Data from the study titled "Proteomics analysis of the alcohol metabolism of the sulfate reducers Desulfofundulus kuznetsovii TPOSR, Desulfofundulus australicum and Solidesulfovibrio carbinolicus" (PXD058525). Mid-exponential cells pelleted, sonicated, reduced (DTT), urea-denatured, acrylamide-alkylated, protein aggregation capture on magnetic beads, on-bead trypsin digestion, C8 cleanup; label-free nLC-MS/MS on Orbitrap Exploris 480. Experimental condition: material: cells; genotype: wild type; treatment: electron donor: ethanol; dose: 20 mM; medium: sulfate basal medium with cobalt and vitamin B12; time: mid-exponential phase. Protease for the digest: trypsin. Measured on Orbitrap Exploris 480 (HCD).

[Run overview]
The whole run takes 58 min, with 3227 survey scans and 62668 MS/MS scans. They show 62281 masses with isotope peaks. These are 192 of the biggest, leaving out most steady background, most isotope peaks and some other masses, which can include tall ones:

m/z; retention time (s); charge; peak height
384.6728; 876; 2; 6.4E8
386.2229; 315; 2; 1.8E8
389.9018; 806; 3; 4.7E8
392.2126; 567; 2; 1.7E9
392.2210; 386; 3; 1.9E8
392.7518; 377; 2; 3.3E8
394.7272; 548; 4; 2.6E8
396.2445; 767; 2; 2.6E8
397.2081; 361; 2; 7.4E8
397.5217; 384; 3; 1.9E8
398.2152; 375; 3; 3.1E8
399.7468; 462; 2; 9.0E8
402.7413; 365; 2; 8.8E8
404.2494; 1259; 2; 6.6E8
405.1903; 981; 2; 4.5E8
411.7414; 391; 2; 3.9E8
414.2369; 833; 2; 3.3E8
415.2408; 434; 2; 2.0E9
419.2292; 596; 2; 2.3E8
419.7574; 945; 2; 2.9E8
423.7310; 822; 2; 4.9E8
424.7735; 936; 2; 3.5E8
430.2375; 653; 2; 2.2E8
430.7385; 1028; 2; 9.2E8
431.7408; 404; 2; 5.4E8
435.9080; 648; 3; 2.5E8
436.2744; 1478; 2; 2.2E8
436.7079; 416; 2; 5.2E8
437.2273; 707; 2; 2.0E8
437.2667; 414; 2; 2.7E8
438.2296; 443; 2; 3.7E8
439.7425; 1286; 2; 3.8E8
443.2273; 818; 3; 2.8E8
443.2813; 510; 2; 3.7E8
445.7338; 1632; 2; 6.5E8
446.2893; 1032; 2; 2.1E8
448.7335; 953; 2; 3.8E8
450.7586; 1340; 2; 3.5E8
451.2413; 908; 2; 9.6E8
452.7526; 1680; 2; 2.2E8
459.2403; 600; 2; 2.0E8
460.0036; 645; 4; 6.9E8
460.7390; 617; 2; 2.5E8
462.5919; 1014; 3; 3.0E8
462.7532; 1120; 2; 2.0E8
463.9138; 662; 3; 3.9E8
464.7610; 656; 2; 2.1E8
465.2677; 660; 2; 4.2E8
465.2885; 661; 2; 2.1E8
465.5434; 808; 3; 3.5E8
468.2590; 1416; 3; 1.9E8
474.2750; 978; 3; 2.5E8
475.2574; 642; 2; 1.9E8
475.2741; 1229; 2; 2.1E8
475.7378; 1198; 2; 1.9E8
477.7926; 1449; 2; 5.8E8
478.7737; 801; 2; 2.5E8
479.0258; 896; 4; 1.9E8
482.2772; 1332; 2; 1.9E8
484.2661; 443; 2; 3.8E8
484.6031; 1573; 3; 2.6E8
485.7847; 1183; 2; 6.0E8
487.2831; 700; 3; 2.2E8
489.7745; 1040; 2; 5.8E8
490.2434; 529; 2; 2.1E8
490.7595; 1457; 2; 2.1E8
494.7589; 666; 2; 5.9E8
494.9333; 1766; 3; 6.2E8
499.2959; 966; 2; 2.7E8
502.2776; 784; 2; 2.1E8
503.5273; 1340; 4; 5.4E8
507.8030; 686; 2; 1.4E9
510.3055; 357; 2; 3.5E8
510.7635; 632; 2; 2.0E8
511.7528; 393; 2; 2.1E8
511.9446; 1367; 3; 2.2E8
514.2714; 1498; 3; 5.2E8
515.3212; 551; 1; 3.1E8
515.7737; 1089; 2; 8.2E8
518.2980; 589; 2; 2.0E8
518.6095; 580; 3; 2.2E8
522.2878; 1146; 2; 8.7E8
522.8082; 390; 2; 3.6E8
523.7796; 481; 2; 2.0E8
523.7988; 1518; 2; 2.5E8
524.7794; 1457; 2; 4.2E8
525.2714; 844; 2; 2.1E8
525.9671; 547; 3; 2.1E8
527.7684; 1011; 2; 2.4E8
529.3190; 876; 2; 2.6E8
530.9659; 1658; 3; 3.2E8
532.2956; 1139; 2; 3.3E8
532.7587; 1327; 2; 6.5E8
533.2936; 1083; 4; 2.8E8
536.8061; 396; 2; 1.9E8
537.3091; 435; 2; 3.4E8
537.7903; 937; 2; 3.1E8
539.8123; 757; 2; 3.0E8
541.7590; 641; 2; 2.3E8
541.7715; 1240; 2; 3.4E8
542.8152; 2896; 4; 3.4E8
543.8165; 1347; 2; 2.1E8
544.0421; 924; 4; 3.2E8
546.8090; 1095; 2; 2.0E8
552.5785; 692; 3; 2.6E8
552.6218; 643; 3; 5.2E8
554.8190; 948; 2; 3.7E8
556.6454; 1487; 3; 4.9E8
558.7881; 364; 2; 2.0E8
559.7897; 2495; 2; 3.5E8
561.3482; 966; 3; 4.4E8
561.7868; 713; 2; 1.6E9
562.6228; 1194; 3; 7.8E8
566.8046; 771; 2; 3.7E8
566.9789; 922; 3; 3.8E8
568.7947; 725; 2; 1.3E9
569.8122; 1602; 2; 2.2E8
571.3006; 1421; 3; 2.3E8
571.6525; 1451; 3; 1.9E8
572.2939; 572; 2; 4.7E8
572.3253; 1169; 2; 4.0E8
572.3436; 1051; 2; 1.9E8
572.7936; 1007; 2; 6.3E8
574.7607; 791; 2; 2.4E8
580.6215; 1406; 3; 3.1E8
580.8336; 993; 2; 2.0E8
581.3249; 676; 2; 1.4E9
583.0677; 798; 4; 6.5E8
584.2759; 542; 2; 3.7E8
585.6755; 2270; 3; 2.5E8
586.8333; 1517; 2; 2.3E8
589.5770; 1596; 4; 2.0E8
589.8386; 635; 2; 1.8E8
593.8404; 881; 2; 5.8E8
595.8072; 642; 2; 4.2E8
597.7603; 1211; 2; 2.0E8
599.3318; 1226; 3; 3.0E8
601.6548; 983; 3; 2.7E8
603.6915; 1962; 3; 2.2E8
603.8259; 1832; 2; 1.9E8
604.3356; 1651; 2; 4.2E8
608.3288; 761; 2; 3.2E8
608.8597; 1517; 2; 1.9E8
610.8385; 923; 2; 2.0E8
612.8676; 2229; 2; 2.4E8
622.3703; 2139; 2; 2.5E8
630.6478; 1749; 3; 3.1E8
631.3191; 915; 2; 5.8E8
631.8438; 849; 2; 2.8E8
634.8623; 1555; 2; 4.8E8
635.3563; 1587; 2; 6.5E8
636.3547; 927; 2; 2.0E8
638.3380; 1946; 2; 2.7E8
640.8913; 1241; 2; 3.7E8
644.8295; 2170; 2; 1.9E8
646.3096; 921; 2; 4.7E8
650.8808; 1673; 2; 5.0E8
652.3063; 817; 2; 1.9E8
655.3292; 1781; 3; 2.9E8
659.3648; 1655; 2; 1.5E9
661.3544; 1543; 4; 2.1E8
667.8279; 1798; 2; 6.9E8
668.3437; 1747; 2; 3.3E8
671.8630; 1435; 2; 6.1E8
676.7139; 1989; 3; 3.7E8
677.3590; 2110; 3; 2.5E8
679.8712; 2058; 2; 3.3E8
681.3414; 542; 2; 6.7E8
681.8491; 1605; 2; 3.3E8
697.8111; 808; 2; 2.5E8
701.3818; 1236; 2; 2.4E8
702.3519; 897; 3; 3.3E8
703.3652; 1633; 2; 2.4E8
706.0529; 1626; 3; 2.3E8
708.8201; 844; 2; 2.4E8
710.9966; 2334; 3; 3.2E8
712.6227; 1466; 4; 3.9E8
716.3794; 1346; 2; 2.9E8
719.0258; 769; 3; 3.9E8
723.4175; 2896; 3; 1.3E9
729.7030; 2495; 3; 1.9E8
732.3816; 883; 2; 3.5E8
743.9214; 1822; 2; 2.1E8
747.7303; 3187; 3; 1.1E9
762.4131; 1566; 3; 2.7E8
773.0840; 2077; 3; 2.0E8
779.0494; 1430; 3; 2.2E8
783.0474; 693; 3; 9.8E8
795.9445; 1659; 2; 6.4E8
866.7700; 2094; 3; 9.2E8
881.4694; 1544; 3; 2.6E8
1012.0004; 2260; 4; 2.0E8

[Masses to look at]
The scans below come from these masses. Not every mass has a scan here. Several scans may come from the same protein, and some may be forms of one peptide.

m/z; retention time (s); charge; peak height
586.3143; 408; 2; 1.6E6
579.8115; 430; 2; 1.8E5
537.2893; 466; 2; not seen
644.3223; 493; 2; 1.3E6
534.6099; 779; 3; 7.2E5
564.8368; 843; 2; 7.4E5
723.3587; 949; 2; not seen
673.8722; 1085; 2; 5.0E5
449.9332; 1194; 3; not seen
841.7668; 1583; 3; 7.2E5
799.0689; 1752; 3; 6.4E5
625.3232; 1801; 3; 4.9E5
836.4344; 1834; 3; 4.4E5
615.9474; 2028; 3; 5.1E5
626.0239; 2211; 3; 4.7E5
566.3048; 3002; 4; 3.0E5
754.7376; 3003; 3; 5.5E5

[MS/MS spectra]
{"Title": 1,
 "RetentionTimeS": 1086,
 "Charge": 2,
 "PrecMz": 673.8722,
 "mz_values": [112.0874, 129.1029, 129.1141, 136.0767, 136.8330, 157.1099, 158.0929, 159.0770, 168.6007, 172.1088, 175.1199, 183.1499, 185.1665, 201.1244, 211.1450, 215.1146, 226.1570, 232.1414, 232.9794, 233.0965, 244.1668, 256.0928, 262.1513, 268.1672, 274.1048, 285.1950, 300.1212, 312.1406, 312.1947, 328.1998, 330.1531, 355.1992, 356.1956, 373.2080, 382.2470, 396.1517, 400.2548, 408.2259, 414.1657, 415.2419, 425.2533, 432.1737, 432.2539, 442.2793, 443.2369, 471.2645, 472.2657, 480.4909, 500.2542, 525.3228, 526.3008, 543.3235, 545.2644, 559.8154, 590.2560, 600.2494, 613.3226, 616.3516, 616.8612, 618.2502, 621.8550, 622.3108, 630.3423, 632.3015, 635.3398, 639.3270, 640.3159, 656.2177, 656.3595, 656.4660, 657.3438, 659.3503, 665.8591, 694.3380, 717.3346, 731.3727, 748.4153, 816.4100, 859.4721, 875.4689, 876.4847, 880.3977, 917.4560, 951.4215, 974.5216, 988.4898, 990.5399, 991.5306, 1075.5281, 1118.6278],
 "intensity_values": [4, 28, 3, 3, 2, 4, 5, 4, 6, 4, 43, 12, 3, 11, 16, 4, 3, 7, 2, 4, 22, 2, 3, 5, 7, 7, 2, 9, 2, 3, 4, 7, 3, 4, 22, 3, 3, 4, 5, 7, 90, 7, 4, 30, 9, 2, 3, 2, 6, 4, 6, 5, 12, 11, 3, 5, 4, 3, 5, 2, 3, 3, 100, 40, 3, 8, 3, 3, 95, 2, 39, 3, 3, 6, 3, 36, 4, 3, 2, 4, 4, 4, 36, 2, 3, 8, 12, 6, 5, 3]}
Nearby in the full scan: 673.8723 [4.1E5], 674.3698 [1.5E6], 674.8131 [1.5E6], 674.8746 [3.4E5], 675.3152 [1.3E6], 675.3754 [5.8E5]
Assignment: DIKNQLYVEPK (0.90)
Peak assignments:
y1-18 129.1029
immonium Y 136.0767
a2 201.1244
y2-18 226.1570
y2 244.1668
y3-18 355.1992
y3 373.2080
b4 471.2645
y9^2 559.8154
y10^2 616.3516
y5 635.3398
y6 748.4153
y7-17 859.4721
b7 875.4689
y7 876.4847
b8 974.5216
y8 990.5399
y9 1118.6278
Likely co-fragmented peptide: TGDSAWVSGPESR (2+), giving b2 159.0770, y1 175.1199, y2 262.1513, b3 274.1048, b5 432.1737, b6 618.2502, y6 632.3015, y7 731.3727, y8 917.4560, y9 988.4898

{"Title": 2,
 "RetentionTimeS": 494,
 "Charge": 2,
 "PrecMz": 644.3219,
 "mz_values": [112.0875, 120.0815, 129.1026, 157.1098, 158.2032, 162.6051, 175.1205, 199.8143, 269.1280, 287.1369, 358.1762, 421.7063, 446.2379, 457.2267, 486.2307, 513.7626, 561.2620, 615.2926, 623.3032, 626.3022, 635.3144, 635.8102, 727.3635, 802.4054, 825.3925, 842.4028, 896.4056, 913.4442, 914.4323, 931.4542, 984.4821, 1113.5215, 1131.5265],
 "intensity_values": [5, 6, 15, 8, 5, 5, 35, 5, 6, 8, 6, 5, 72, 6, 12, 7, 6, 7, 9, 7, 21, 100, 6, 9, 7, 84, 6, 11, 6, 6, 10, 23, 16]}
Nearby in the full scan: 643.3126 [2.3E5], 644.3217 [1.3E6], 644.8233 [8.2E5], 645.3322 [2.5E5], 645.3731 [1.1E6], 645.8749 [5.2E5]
Assignment: RAEEQLDAAER (0.99)
Peak assignments:
immonium R-17 112.0875
y1-18 157.1098
y1 175.1205
y2-17 287.1369
y3-17 358.1762
b7^2 421.7063
y4 446.2379
b8^2 457.2267
b4 486.2307
y5 561.2620
precursor-18^2 635.3144
precursor-17^2 635.8102
b6 727.3635
y7 802.4054
b7 842.4028
b8-17 896.4056
b8 913.4442
y8-17 914.4323
y8 931.4542
b9 984.4821
b10 1113.5215
y10 1131.5265

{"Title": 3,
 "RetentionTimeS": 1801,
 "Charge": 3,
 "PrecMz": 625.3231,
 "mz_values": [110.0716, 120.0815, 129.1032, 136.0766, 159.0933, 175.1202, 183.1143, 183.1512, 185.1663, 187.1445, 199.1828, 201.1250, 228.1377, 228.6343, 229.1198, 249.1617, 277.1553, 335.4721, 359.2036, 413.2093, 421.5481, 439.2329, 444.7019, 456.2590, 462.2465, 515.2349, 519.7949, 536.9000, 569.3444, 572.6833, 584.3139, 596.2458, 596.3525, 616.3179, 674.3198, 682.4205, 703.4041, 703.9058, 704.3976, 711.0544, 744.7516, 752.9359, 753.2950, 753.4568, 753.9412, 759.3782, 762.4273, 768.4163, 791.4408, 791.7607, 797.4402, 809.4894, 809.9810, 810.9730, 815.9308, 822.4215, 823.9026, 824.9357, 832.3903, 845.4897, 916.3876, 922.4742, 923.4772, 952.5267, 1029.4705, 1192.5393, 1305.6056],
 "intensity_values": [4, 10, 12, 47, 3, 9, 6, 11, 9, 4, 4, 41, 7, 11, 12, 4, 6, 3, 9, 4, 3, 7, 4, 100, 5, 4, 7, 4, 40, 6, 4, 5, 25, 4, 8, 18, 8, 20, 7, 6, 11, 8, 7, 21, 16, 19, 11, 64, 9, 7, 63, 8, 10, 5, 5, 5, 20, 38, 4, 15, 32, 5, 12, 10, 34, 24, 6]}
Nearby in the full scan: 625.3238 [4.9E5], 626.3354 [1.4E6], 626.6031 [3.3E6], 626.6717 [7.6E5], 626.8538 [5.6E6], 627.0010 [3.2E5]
Assignment: DSLGHDGAYIYILPPSR (0.90)
Peak assignments:
immonium H 110.0716
immonium Y 136.0766
y1 175.1202
y4^2 228.6343
y3 359.2036
y4-17 439.2329
y4 456.2590
b10^2 515.2349
y5 569.3444
y6 682.4205
y7 845.4897
b9 916.3876
b10 1029.4705
b11 1192.5393
b12 1305.6056

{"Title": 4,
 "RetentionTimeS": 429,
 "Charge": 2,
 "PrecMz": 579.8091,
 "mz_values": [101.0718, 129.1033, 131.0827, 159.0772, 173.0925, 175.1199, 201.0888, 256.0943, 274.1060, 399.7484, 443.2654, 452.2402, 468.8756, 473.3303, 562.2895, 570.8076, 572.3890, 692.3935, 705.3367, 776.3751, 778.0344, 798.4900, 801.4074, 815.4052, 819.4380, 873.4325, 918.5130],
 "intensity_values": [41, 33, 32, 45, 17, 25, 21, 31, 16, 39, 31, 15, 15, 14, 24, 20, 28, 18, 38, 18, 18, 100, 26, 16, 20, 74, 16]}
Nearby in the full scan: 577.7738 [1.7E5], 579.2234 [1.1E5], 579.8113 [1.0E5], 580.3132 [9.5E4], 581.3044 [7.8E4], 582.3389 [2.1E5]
Assignment: GTDSPEVVAKR (0.90)
Peak assignments:
a2 131.0827
b2 159.0772
y1 175.1199
b3-18 256.0943
b3 274.1060
y7^2 399.7484
y8^2 443.2654
precursor-18^2 570.8076
y5 572.3890
y7 798.4900

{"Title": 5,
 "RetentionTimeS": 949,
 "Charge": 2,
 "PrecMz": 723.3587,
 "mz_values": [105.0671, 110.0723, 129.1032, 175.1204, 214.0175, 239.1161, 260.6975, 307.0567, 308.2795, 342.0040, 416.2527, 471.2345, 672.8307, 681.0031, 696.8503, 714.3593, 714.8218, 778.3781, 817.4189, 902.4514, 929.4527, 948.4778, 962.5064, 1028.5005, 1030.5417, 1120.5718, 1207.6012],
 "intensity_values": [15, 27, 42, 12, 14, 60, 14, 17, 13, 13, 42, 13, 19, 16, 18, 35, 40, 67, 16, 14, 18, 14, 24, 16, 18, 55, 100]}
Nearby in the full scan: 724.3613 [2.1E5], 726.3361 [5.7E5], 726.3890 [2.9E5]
Assignment: THSSAALPEDVYR (0.99)
Peak assignments:
immonium H 110.0723
y1 175.1204
b2 239.1161
y12^2 672.8307
precursor-18^2 714.3593
y6 778.3781
y8 962.5064
y10 1120.5718
y11 1207.6012

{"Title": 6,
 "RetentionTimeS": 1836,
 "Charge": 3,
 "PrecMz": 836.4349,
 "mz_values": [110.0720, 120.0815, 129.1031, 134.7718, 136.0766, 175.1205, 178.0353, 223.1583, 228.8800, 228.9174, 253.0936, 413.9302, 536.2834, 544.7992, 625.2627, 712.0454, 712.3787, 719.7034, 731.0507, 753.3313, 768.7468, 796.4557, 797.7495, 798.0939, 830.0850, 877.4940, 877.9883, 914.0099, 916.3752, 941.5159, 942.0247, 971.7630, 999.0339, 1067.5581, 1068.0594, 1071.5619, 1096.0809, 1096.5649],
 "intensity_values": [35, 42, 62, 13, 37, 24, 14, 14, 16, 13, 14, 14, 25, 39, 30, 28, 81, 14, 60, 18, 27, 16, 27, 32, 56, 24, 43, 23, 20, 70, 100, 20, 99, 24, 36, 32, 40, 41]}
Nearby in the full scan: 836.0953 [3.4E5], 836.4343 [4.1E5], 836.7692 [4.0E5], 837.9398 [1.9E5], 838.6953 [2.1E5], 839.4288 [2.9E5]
Assignment: DSLGHDGAYIYILPPSRAELYR with an M+1 precursor (0.90)
Peak assignments:
immonium H 110.0720
immonium Y 136.0766
y1 175.1205
int(HD) 253.0936
y9-17^2 536.2834
y9^2 544.7992
b6 625.2627
y19^3 731.0507
b8 753.3313
y20^3 768.7468
precursor-18^3 830.0850
y14^2 877.4940
y14^2 M+1 877.9883
b9 916.3752
y16^2 941.5159
y16^2 M+1 942.0247
y17^2 999.0339
y18^2 1067.5581
y18^2 M+1 1068.0594
y9-17 1071.5619
y19^2 1096.0809

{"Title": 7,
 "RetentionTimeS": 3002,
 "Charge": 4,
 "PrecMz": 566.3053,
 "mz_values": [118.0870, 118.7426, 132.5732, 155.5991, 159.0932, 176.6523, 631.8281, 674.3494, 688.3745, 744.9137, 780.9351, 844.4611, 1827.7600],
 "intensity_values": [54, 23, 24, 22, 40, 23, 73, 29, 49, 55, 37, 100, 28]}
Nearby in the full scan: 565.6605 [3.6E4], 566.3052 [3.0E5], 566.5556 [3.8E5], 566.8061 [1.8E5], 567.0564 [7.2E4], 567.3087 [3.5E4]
Assignment: RPGRHPDFLGELLAQWEAAV (0.90)
Peak assignments:
y1 118.0870
immonium W 159.0932
b11^2 631.8281
b12^2 688.3745
b13^2 744.9137
b15^2 844.4611

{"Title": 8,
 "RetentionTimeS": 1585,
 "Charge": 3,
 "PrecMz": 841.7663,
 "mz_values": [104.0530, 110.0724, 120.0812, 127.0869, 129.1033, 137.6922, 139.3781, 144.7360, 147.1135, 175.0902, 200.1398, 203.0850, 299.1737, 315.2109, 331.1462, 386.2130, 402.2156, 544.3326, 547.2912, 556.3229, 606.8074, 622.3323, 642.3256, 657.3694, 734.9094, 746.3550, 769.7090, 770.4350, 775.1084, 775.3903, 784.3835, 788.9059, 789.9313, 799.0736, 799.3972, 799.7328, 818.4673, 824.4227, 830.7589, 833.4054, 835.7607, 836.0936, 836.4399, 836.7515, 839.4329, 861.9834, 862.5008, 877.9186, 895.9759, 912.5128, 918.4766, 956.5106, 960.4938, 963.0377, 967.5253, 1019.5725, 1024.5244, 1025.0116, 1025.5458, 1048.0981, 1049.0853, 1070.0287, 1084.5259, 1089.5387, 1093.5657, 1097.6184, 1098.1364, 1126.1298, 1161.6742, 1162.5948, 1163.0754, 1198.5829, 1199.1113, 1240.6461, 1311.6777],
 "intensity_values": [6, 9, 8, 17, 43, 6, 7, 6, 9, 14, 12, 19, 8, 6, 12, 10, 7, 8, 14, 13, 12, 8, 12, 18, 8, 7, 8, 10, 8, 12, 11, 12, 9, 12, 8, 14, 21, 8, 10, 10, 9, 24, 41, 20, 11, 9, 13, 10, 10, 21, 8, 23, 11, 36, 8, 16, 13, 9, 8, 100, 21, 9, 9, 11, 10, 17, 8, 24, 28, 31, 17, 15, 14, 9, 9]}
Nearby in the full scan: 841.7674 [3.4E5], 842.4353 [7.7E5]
Assignment: KAFEEQITHQAFHDALTGLPNR (0.99)
Peak assignments:
immonium H 110.0724
immonium F 120.0812
b2 200.1398
y3 386.2130
y10^2 547.2912
y5 556.3229
b10^2 606.8074
b11^2 642.3256
y6 657.3694
b13-18^2 775.3903
b13^2 784.3835
y14^2 788.9059
precursor-18^3 835.7607
precursor-17^3 836.0936
y15^2 839.4329
y16^2 895.9759
y9 956.5106
y18^2 1024.5244
b9 1084.5259
y10 1093.5657
y20^2 1162.5948
y11 1240.6461
y12 1311.6777

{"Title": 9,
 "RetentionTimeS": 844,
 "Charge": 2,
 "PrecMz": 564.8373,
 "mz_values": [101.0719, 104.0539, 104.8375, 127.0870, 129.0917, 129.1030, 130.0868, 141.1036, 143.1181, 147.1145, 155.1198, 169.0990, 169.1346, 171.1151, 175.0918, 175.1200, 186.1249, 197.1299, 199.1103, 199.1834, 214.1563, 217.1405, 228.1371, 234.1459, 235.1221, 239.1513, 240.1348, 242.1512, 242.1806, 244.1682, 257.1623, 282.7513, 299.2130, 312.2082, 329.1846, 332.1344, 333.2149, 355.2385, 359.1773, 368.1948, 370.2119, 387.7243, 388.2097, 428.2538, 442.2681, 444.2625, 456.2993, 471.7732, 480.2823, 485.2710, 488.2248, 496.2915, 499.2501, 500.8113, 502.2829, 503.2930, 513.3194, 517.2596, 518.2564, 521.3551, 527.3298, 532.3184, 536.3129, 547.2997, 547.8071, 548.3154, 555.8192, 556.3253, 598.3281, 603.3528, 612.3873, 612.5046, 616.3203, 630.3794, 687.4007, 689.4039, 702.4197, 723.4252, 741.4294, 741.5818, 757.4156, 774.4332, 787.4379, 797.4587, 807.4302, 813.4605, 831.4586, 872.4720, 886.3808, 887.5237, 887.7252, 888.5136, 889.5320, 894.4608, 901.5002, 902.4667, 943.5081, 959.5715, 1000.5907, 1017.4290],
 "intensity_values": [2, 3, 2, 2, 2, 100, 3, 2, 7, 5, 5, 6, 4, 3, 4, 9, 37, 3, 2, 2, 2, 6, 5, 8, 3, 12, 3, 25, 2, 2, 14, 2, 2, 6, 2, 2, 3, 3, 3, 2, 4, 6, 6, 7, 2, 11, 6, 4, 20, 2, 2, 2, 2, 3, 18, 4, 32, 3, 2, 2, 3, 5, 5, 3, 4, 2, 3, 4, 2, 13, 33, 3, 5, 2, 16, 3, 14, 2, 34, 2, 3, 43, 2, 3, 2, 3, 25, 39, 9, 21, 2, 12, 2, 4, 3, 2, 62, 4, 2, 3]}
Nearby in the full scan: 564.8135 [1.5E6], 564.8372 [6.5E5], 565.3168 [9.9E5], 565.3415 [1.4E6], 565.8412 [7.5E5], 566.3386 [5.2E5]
Assignment: GAILSGKPMVR (0.99)
Peak assignments:
a2 101.0719
immonium M 104.0539
y1 175.1200
a3 214.1563
b3 242.1512
y2-17 257.1623
b4 355.2385
int(SGKP) 370.2119
y7^2 387.7243
b5 442.2681
y8^2 444.2625
y4 502.2829
precursor-17^2 556.3253
y5 630.3794
y6 687.4007
y7 774.4332
y8 887.5237

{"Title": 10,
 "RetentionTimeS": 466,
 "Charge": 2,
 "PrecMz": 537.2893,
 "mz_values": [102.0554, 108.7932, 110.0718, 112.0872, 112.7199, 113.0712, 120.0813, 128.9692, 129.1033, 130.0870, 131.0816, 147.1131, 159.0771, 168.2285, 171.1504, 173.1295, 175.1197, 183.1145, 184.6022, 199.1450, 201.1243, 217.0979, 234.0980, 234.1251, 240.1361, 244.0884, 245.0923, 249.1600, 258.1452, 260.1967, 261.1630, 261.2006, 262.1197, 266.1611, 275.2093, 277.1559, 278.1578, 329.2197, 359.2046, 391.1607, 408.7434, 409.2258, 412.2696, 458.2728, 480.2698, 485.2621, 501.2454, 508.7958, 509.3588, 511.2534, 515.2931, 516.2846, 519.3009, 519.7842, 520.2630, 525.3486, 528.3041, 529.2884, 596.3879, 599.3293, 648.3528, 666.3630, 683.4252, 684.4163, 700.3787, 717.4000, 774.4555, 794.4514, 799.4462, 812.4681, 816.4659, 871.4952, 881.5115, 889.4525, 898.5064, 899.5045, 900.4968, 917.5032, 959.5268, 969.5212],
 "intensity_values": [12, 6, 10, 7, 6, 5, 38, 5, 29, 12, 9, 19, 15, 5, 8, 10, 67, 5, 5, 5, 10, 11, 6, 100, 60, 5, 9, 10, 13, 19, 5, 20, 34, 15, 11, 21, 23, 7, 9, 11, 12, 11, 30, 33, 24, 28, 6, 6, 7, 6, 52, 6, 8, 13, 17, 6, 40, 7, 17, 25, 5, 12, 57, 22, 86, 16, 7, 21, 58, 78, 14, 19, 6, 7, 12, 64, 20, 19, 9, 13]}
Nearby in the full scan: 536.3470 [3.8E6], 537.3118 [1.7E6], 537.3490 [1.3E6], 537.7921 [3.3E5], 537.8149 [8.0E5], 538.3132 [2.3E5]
Assignment: NFESAIHKK (0.90)
Peak assignments:
immonium E 102.0554
immonium H 110.0718
immonium F 120.0813
y1-18 129.1033
y1-17 130.0870
y1 147.1131
a2 234.1251
b2-17 245.0923
b2 262.1197
y2 275.2093
b3 391.1607
y3 412.2696
y8^2 480.2698
y4 525.3486
y5 596.3879
y6 683.4252
y7-18 794.4514
y7 812.4681
y8 959.5268

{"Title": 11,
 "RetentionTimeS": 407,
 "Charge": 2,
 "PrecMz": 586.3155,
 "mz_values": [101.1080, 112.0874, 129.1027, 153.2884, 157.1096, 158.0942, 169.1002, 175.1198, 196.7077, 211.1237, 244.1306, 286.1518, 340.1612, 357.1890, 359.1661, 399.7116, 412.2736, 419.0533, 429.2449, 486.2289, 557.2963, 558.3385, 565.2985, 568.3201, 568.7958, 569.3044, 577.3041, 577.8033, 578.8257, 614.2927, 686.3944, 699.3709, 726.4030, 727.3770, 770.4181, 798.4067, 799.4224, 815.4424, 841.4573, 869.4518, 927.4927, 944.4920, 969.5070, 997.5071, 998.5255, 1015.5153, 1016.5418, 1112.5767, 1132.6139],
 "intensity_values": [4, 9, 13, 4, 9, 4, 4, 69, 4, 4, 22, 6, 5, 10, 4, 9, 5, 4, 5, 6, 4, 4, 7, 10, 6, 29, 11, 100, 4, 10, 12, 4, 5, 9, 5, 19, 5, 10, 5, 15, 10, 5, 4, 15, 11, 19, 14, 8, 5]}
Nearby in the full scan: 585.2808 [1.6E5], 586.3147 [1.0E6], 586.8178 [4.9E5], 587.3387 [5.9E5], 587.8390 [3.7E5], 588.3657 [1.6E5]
Assignment: RAEEQLAAQR (0.99)
Peak assignments:
immonium R-17 112.0874
y1-18 157.1096
y1-17 158.0942
y1 175.1198
y2-17 286.1518
b3-17 340.1612
b3 357.1890
b7^2 399.7116
b4 486.2289
y5 558.3385
precursor-18^2 577.3041
precursor-17^2 577.8033
b5 614.2927
y6 686.3944
b6 727.3770
a7 770.4181
b7 798.4067
y7 815.4424
a8 841.4573
b8 869.4518
y8 944.4920
b9 997.5071
y9 1015.5153

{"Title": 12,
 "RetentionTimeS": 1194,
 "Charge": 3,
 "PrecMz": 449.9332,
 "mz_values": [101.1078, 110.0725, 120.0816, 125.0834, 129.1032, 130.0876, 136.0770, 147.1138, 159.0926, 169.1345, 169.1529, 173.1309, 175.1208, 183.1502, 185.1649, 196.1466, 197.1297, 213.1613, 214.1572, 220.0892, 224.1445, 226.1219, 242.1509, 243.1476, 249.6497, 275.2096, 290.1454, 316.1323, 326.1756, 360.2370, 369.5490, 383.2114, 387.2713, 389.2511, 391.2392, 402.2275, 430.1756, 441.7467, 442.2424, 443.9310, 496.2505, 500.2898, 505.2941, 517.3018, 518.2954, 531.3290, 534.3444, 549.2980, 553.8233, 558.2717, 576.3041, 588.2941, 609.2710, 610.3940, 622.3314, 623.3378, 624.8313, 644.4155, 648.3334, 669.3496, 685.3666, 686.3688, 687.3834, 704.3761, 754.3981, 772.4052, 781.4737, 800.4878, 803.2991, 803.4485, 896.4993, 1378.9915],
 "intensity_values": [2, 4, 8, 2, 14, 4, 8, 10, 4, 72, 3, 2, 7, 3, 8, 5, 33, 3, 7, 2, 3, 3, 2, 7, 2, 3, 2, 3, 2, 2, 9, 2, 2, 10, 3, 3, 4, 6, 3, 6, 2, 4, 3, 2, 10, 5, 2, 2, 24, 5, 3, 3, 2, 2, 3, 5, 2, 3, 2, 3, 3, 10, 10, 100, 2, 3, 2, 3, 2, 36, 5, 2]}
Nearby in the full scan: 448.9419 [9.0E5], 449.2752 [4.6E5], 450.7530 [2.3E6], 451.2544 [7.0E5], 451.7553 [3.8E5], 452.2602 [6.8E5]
Assignment: QLPIDHLKIDR (0.99)
Peak assignments:
immonium K 101.1078
immonium H 110.0725
y1 175.1208
a2 214.1572
b2 242.1509
y2 290.1454
int(PID) 326.1756
y9^3 369.5490
y6^2 391.2392
precursor-18^3 443.9310
y8^2 505.2941
y4 531.3290
b5-18 549.2980
y9^2 553.8233
y5 644.4155
b6-18 686.3688
b6 704.3761
y6 781.4737
y7 896.4993

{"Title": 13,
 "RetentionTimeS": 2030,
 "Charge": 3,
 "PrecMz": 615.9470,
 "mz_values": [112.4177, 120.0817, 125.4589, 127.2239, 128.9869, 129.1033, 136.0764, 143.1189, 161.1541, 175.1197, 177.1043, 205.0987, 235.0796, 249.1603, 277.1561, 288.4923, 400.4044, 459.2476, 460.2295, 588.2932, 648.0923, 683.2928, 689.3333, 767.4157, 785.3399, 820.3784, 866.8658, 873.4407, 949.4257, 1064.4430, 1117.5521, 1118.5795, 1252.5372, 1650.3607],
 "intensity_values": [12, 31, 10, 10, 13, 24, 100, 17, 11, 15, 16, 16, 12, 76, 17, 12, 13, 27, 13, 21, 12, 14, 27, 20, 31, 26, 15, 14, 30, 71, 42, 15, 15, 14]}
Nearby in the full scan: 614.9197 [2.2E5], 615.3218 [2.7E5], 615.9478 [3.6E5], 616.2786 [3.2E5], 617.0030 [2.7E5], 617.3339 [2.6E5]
Assignment: IYGFDSVDEMTEHFR (0.99)
Peak assignments:
immonium F 120.0817
immonium Y 136.0764
y1 175.1197
int(GF-28) 177.1043
int(GF) 205.0987
a2 249.1603
b2 277.1561
y3 459.2476
y4 588.2932
b6 683.2928
y5 689.3333
y13^2 785.3399
y6 820.3784
y14^2 866.8658
y7 949.4257
y8 1064.4430

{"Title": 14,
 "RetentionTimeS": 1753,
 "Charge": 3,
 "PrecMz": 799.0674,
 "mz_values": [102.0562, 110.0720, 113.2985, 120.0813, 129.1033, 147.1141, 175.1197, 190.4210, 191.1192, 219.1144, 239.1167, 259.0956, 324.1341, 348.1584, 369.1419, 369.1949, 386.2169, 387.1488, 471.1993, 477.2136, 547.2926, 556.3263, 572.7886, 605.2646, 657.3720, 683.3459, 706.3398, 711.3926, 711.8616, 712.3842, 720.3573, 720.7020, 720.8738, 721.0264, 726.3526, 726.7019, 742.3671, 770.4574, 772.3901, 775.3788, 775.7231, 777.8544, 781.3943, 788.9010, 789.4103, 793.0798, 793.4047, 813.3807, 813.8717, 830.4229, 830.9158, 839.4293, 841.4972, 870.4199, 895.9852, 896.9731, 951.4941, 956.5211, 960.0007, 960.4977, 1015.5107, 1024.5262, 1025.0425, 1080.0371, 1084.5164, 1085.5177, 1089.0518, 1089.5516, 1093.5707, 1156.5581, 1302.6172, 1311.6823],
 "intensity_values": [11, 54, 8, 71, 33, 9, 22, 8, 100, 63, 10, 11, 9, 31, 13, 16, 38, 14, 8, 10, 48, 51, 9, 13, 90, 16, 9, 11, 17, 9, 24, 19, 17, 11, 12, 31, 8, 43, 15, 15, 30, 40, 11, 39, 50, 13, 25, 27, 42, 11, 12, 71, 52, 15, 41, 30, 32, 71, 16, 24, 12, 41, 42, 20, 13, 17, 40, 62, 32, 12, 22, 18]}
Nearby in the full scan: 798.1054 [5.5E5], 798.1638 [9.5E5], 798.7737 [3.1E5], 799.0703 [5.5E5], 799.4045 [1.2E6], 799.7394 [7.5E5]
Against scan 8, this peptide measures about 128.10 Da lighter. Recurring here: scan 8's y9, y10, y10^2, y12, y14^2, y15^2, y16^2 and y18^2.
Assignment: AFEEQITHQAFHDALTGLPNR (0.99)
Peak assignments:
immonium E 102.0562
immonium H 110.0720
immonium F 120.0813
y1 175.1197
a2 191.1192
b2 219.1144
int(TH) 239.1167
int(EE) 259.0956
int(HDA) 324.1341
b3 348.1584
y3-17 369.1949
y3 386.2169
int(AFHD) 471.1993
y10^2 547.2926
y5 556.3263
b5 605.2646
y6 657.3720
y13-17^2 711.8616
b12^2 720.3573
y7 770.4574
b13^2 777.8544
y14^2 788.9010
precursor-18^3 793.0798
precursor-17^3 793.4047
b14^2 813.3807
y15-18^2 830.4229
y15-17^2 830.9158
y15^2 839.4293
y8 841.4972
y16^2 895.9852
y17-17^2 951.4941
y9 956.5211
y17^2 960.0007
y17^2 M+1 960.4977
y18-18^2 1015.5107
y18^2 1024.5262
y19-18^2 1080.0371
b9 1084.5164
b9 M+1 1085.5177
y19^2 1089.0518
y19^2 M+1 1089.5516
y10 1093.5707
b11 1302.6172
y12 1311.6823

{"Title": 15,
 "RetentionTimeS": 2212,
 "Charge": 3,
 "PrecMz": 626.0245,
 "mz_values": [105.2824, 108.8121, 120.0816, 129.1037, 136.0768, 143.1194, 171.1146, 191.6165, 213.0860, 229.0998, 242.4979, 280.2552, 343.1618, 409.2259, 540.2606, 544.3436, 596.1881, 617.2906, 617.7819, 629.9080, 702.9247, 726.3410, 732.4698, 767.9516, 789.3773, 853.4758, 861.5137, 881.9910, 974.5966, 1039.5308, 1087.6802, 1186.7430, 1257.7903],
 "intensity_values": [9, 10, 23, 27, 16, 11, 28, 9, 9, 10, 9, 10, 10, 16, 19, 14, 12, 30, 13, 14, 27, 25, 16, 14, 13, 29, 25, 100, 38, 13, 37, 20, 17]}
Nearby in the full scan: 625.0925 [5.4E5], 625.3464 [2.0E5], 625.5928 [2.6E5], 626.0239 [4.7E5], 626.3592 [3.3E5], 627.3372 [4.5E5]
Assignment: LGGDEFAVILEELKSKK (0.99)
Peak assignments:
immonium F 120.0816
y1-18 129.1037
a2 143.1194
b2 171.1146
b4 343.1618
y9^2 544.3436
y12^2 702.9247
y6 732.4698
b8 789.3773
y15^2 853.4758
y7 861.5137
y16^2 881.9910
y8 974.5966
y9 1087.6802
y10 1186.7430
y11 1257.7903

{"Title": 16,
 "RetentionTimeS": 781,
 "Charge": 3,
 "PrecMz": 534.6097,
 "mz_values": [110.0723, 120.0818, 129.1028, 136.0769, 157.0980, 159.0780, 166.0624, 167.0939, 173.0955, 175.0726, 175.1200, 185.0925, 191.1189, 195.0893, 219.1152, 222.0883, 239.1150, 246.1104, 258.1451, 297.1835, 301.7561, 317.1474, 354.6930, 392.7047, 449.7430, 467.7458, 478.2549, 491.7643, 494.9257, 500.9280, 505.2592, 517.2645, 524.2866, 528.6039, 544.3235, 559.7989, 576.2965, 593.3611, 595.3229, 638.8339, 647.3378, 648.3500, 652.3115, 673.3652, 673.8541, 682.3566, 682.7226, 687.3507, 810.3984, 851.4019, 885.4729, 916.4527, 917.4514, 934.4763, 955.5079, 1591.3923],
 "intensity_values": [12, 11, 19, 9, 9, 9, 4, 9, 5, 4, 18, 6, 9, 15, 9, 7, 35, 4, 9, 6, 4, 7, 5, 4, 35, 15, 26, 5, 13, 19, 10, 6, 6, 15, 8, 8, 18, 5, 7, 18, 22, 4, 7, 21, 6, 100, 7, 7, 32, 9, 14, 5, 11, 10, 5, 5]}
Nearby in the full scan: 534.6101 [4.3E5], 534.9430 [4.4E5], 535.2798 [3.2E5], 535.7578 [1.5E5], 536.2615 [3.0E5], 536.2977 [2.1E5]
Relative to scan 5, the neutral mass is about 156.10 Da heavier. Shared peaks include that scan's b2 and y1. Shifted by that mass: that scan's y6 to 934.4763 (y7 here).
Assignment: THSSAALPEDVYRR (0.99)
Peak assignments:
immonium H 110.0723
immonium Y 136.0769
int(SA) 159.0780
int(SS) 175.0726
y1 175.1200
b2 239.1150
int(SSA) 246.1104
y4^2 297.1835
int(SSAA) 317.1474
y5^2 354.6930
y7^2 467.7458
y13^3 500.9280
y8^2 524.2866
precursor-18^3 528.6039
y9^2 559.7989
y4 593.3611
y10^2 595.3229
y11^2 638.8339
y12-17^2 673.8541
y12^2 682.3566
y7-18 916.4527
y7-17 917.4514
y7 934.4763

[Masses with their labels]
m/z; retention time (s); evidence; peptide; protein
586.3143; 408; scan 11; RAEEQLAAQR; PAS domain S-box protein (A0A4P6HHQ1)
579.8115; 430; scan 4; GTDSPEVVAKR; gmk
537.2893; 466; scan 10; NFESAIHKK; PAS domain S-box protein (A0A4P6HHQ1)
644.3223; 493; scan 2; RAEEQLDAAER; PAS domain S-box protein (A0A4P6HHQ1)
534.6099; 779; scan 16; THSSAALPEDVYRR; PAS domain S-box protein (A0A4P6HHQ1)
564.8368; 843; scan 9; GAILSGKPMVR; PAS domain S-box protein (A0A4P6HHQ1)
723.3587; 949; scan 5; THSSAALPEDVYR; PAS domain S-box protein (A0A4P6HHQ1)
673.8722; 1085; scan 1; DIKNQLYVEPK; PAS domain S-box protein (A0A4P6HHQ1)
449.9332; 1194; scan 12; QLPIDHLKIDR; PAS domain S-box protein (A0A4P6HHQ1)
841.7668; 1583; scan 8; KAFEEQITHQAFHDALTGLPNR; PAS domain S-box protein (A0A4P6HHQ1)
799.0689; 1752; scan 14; AFEEQITHQAFHDALTGLPNR; PAS domain S-box protein (A0A4P6HHQ1)
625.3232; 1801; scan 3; DSLGHDGAYIYILPPSR; gmk
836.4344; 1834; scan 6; DSLGHDGAYIYILPPSRAELYR with an M+1 precursor; gmk
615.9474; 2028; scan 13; IYGFDSVDEMTEHFR; PAS domain S-box protein (A0A4P6HHQ1)
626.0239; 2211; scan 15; LGGDEFAVILEELKSKK; PAS domain S-box protein (A0A4P6HHQ1)
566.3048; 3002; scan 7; RPGRHPDFLGELLAQWEAAV; gmk
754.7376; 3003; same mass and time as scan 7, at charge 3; RPGRHPDFLGELLAQWEAAV; gmk

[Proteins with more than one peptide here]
- Scans 1, 2, 5, 8, 9, 10, 11, 12, 13, 14, 15 and 16: 12 peptides of PAS domain S-box protein (C3Y92_00910, A0A4P6HHQ1, Solidesulfovibrio carbinolicus). These scans cover residues 2-15, 124-134, 166-191, 208-216, 252-261, 325-335, 376-397, 465-481 and 730-740 of its 823 residues.
- Scans 3, 4, 6 and 7: 4 peptides of Guanylate kinase (gmk, A0A4P6HHW2, Solidesulfovibrio carbinolicus). These scans cover residues 114-135, 141-151 and 191-210 of its 210 residues.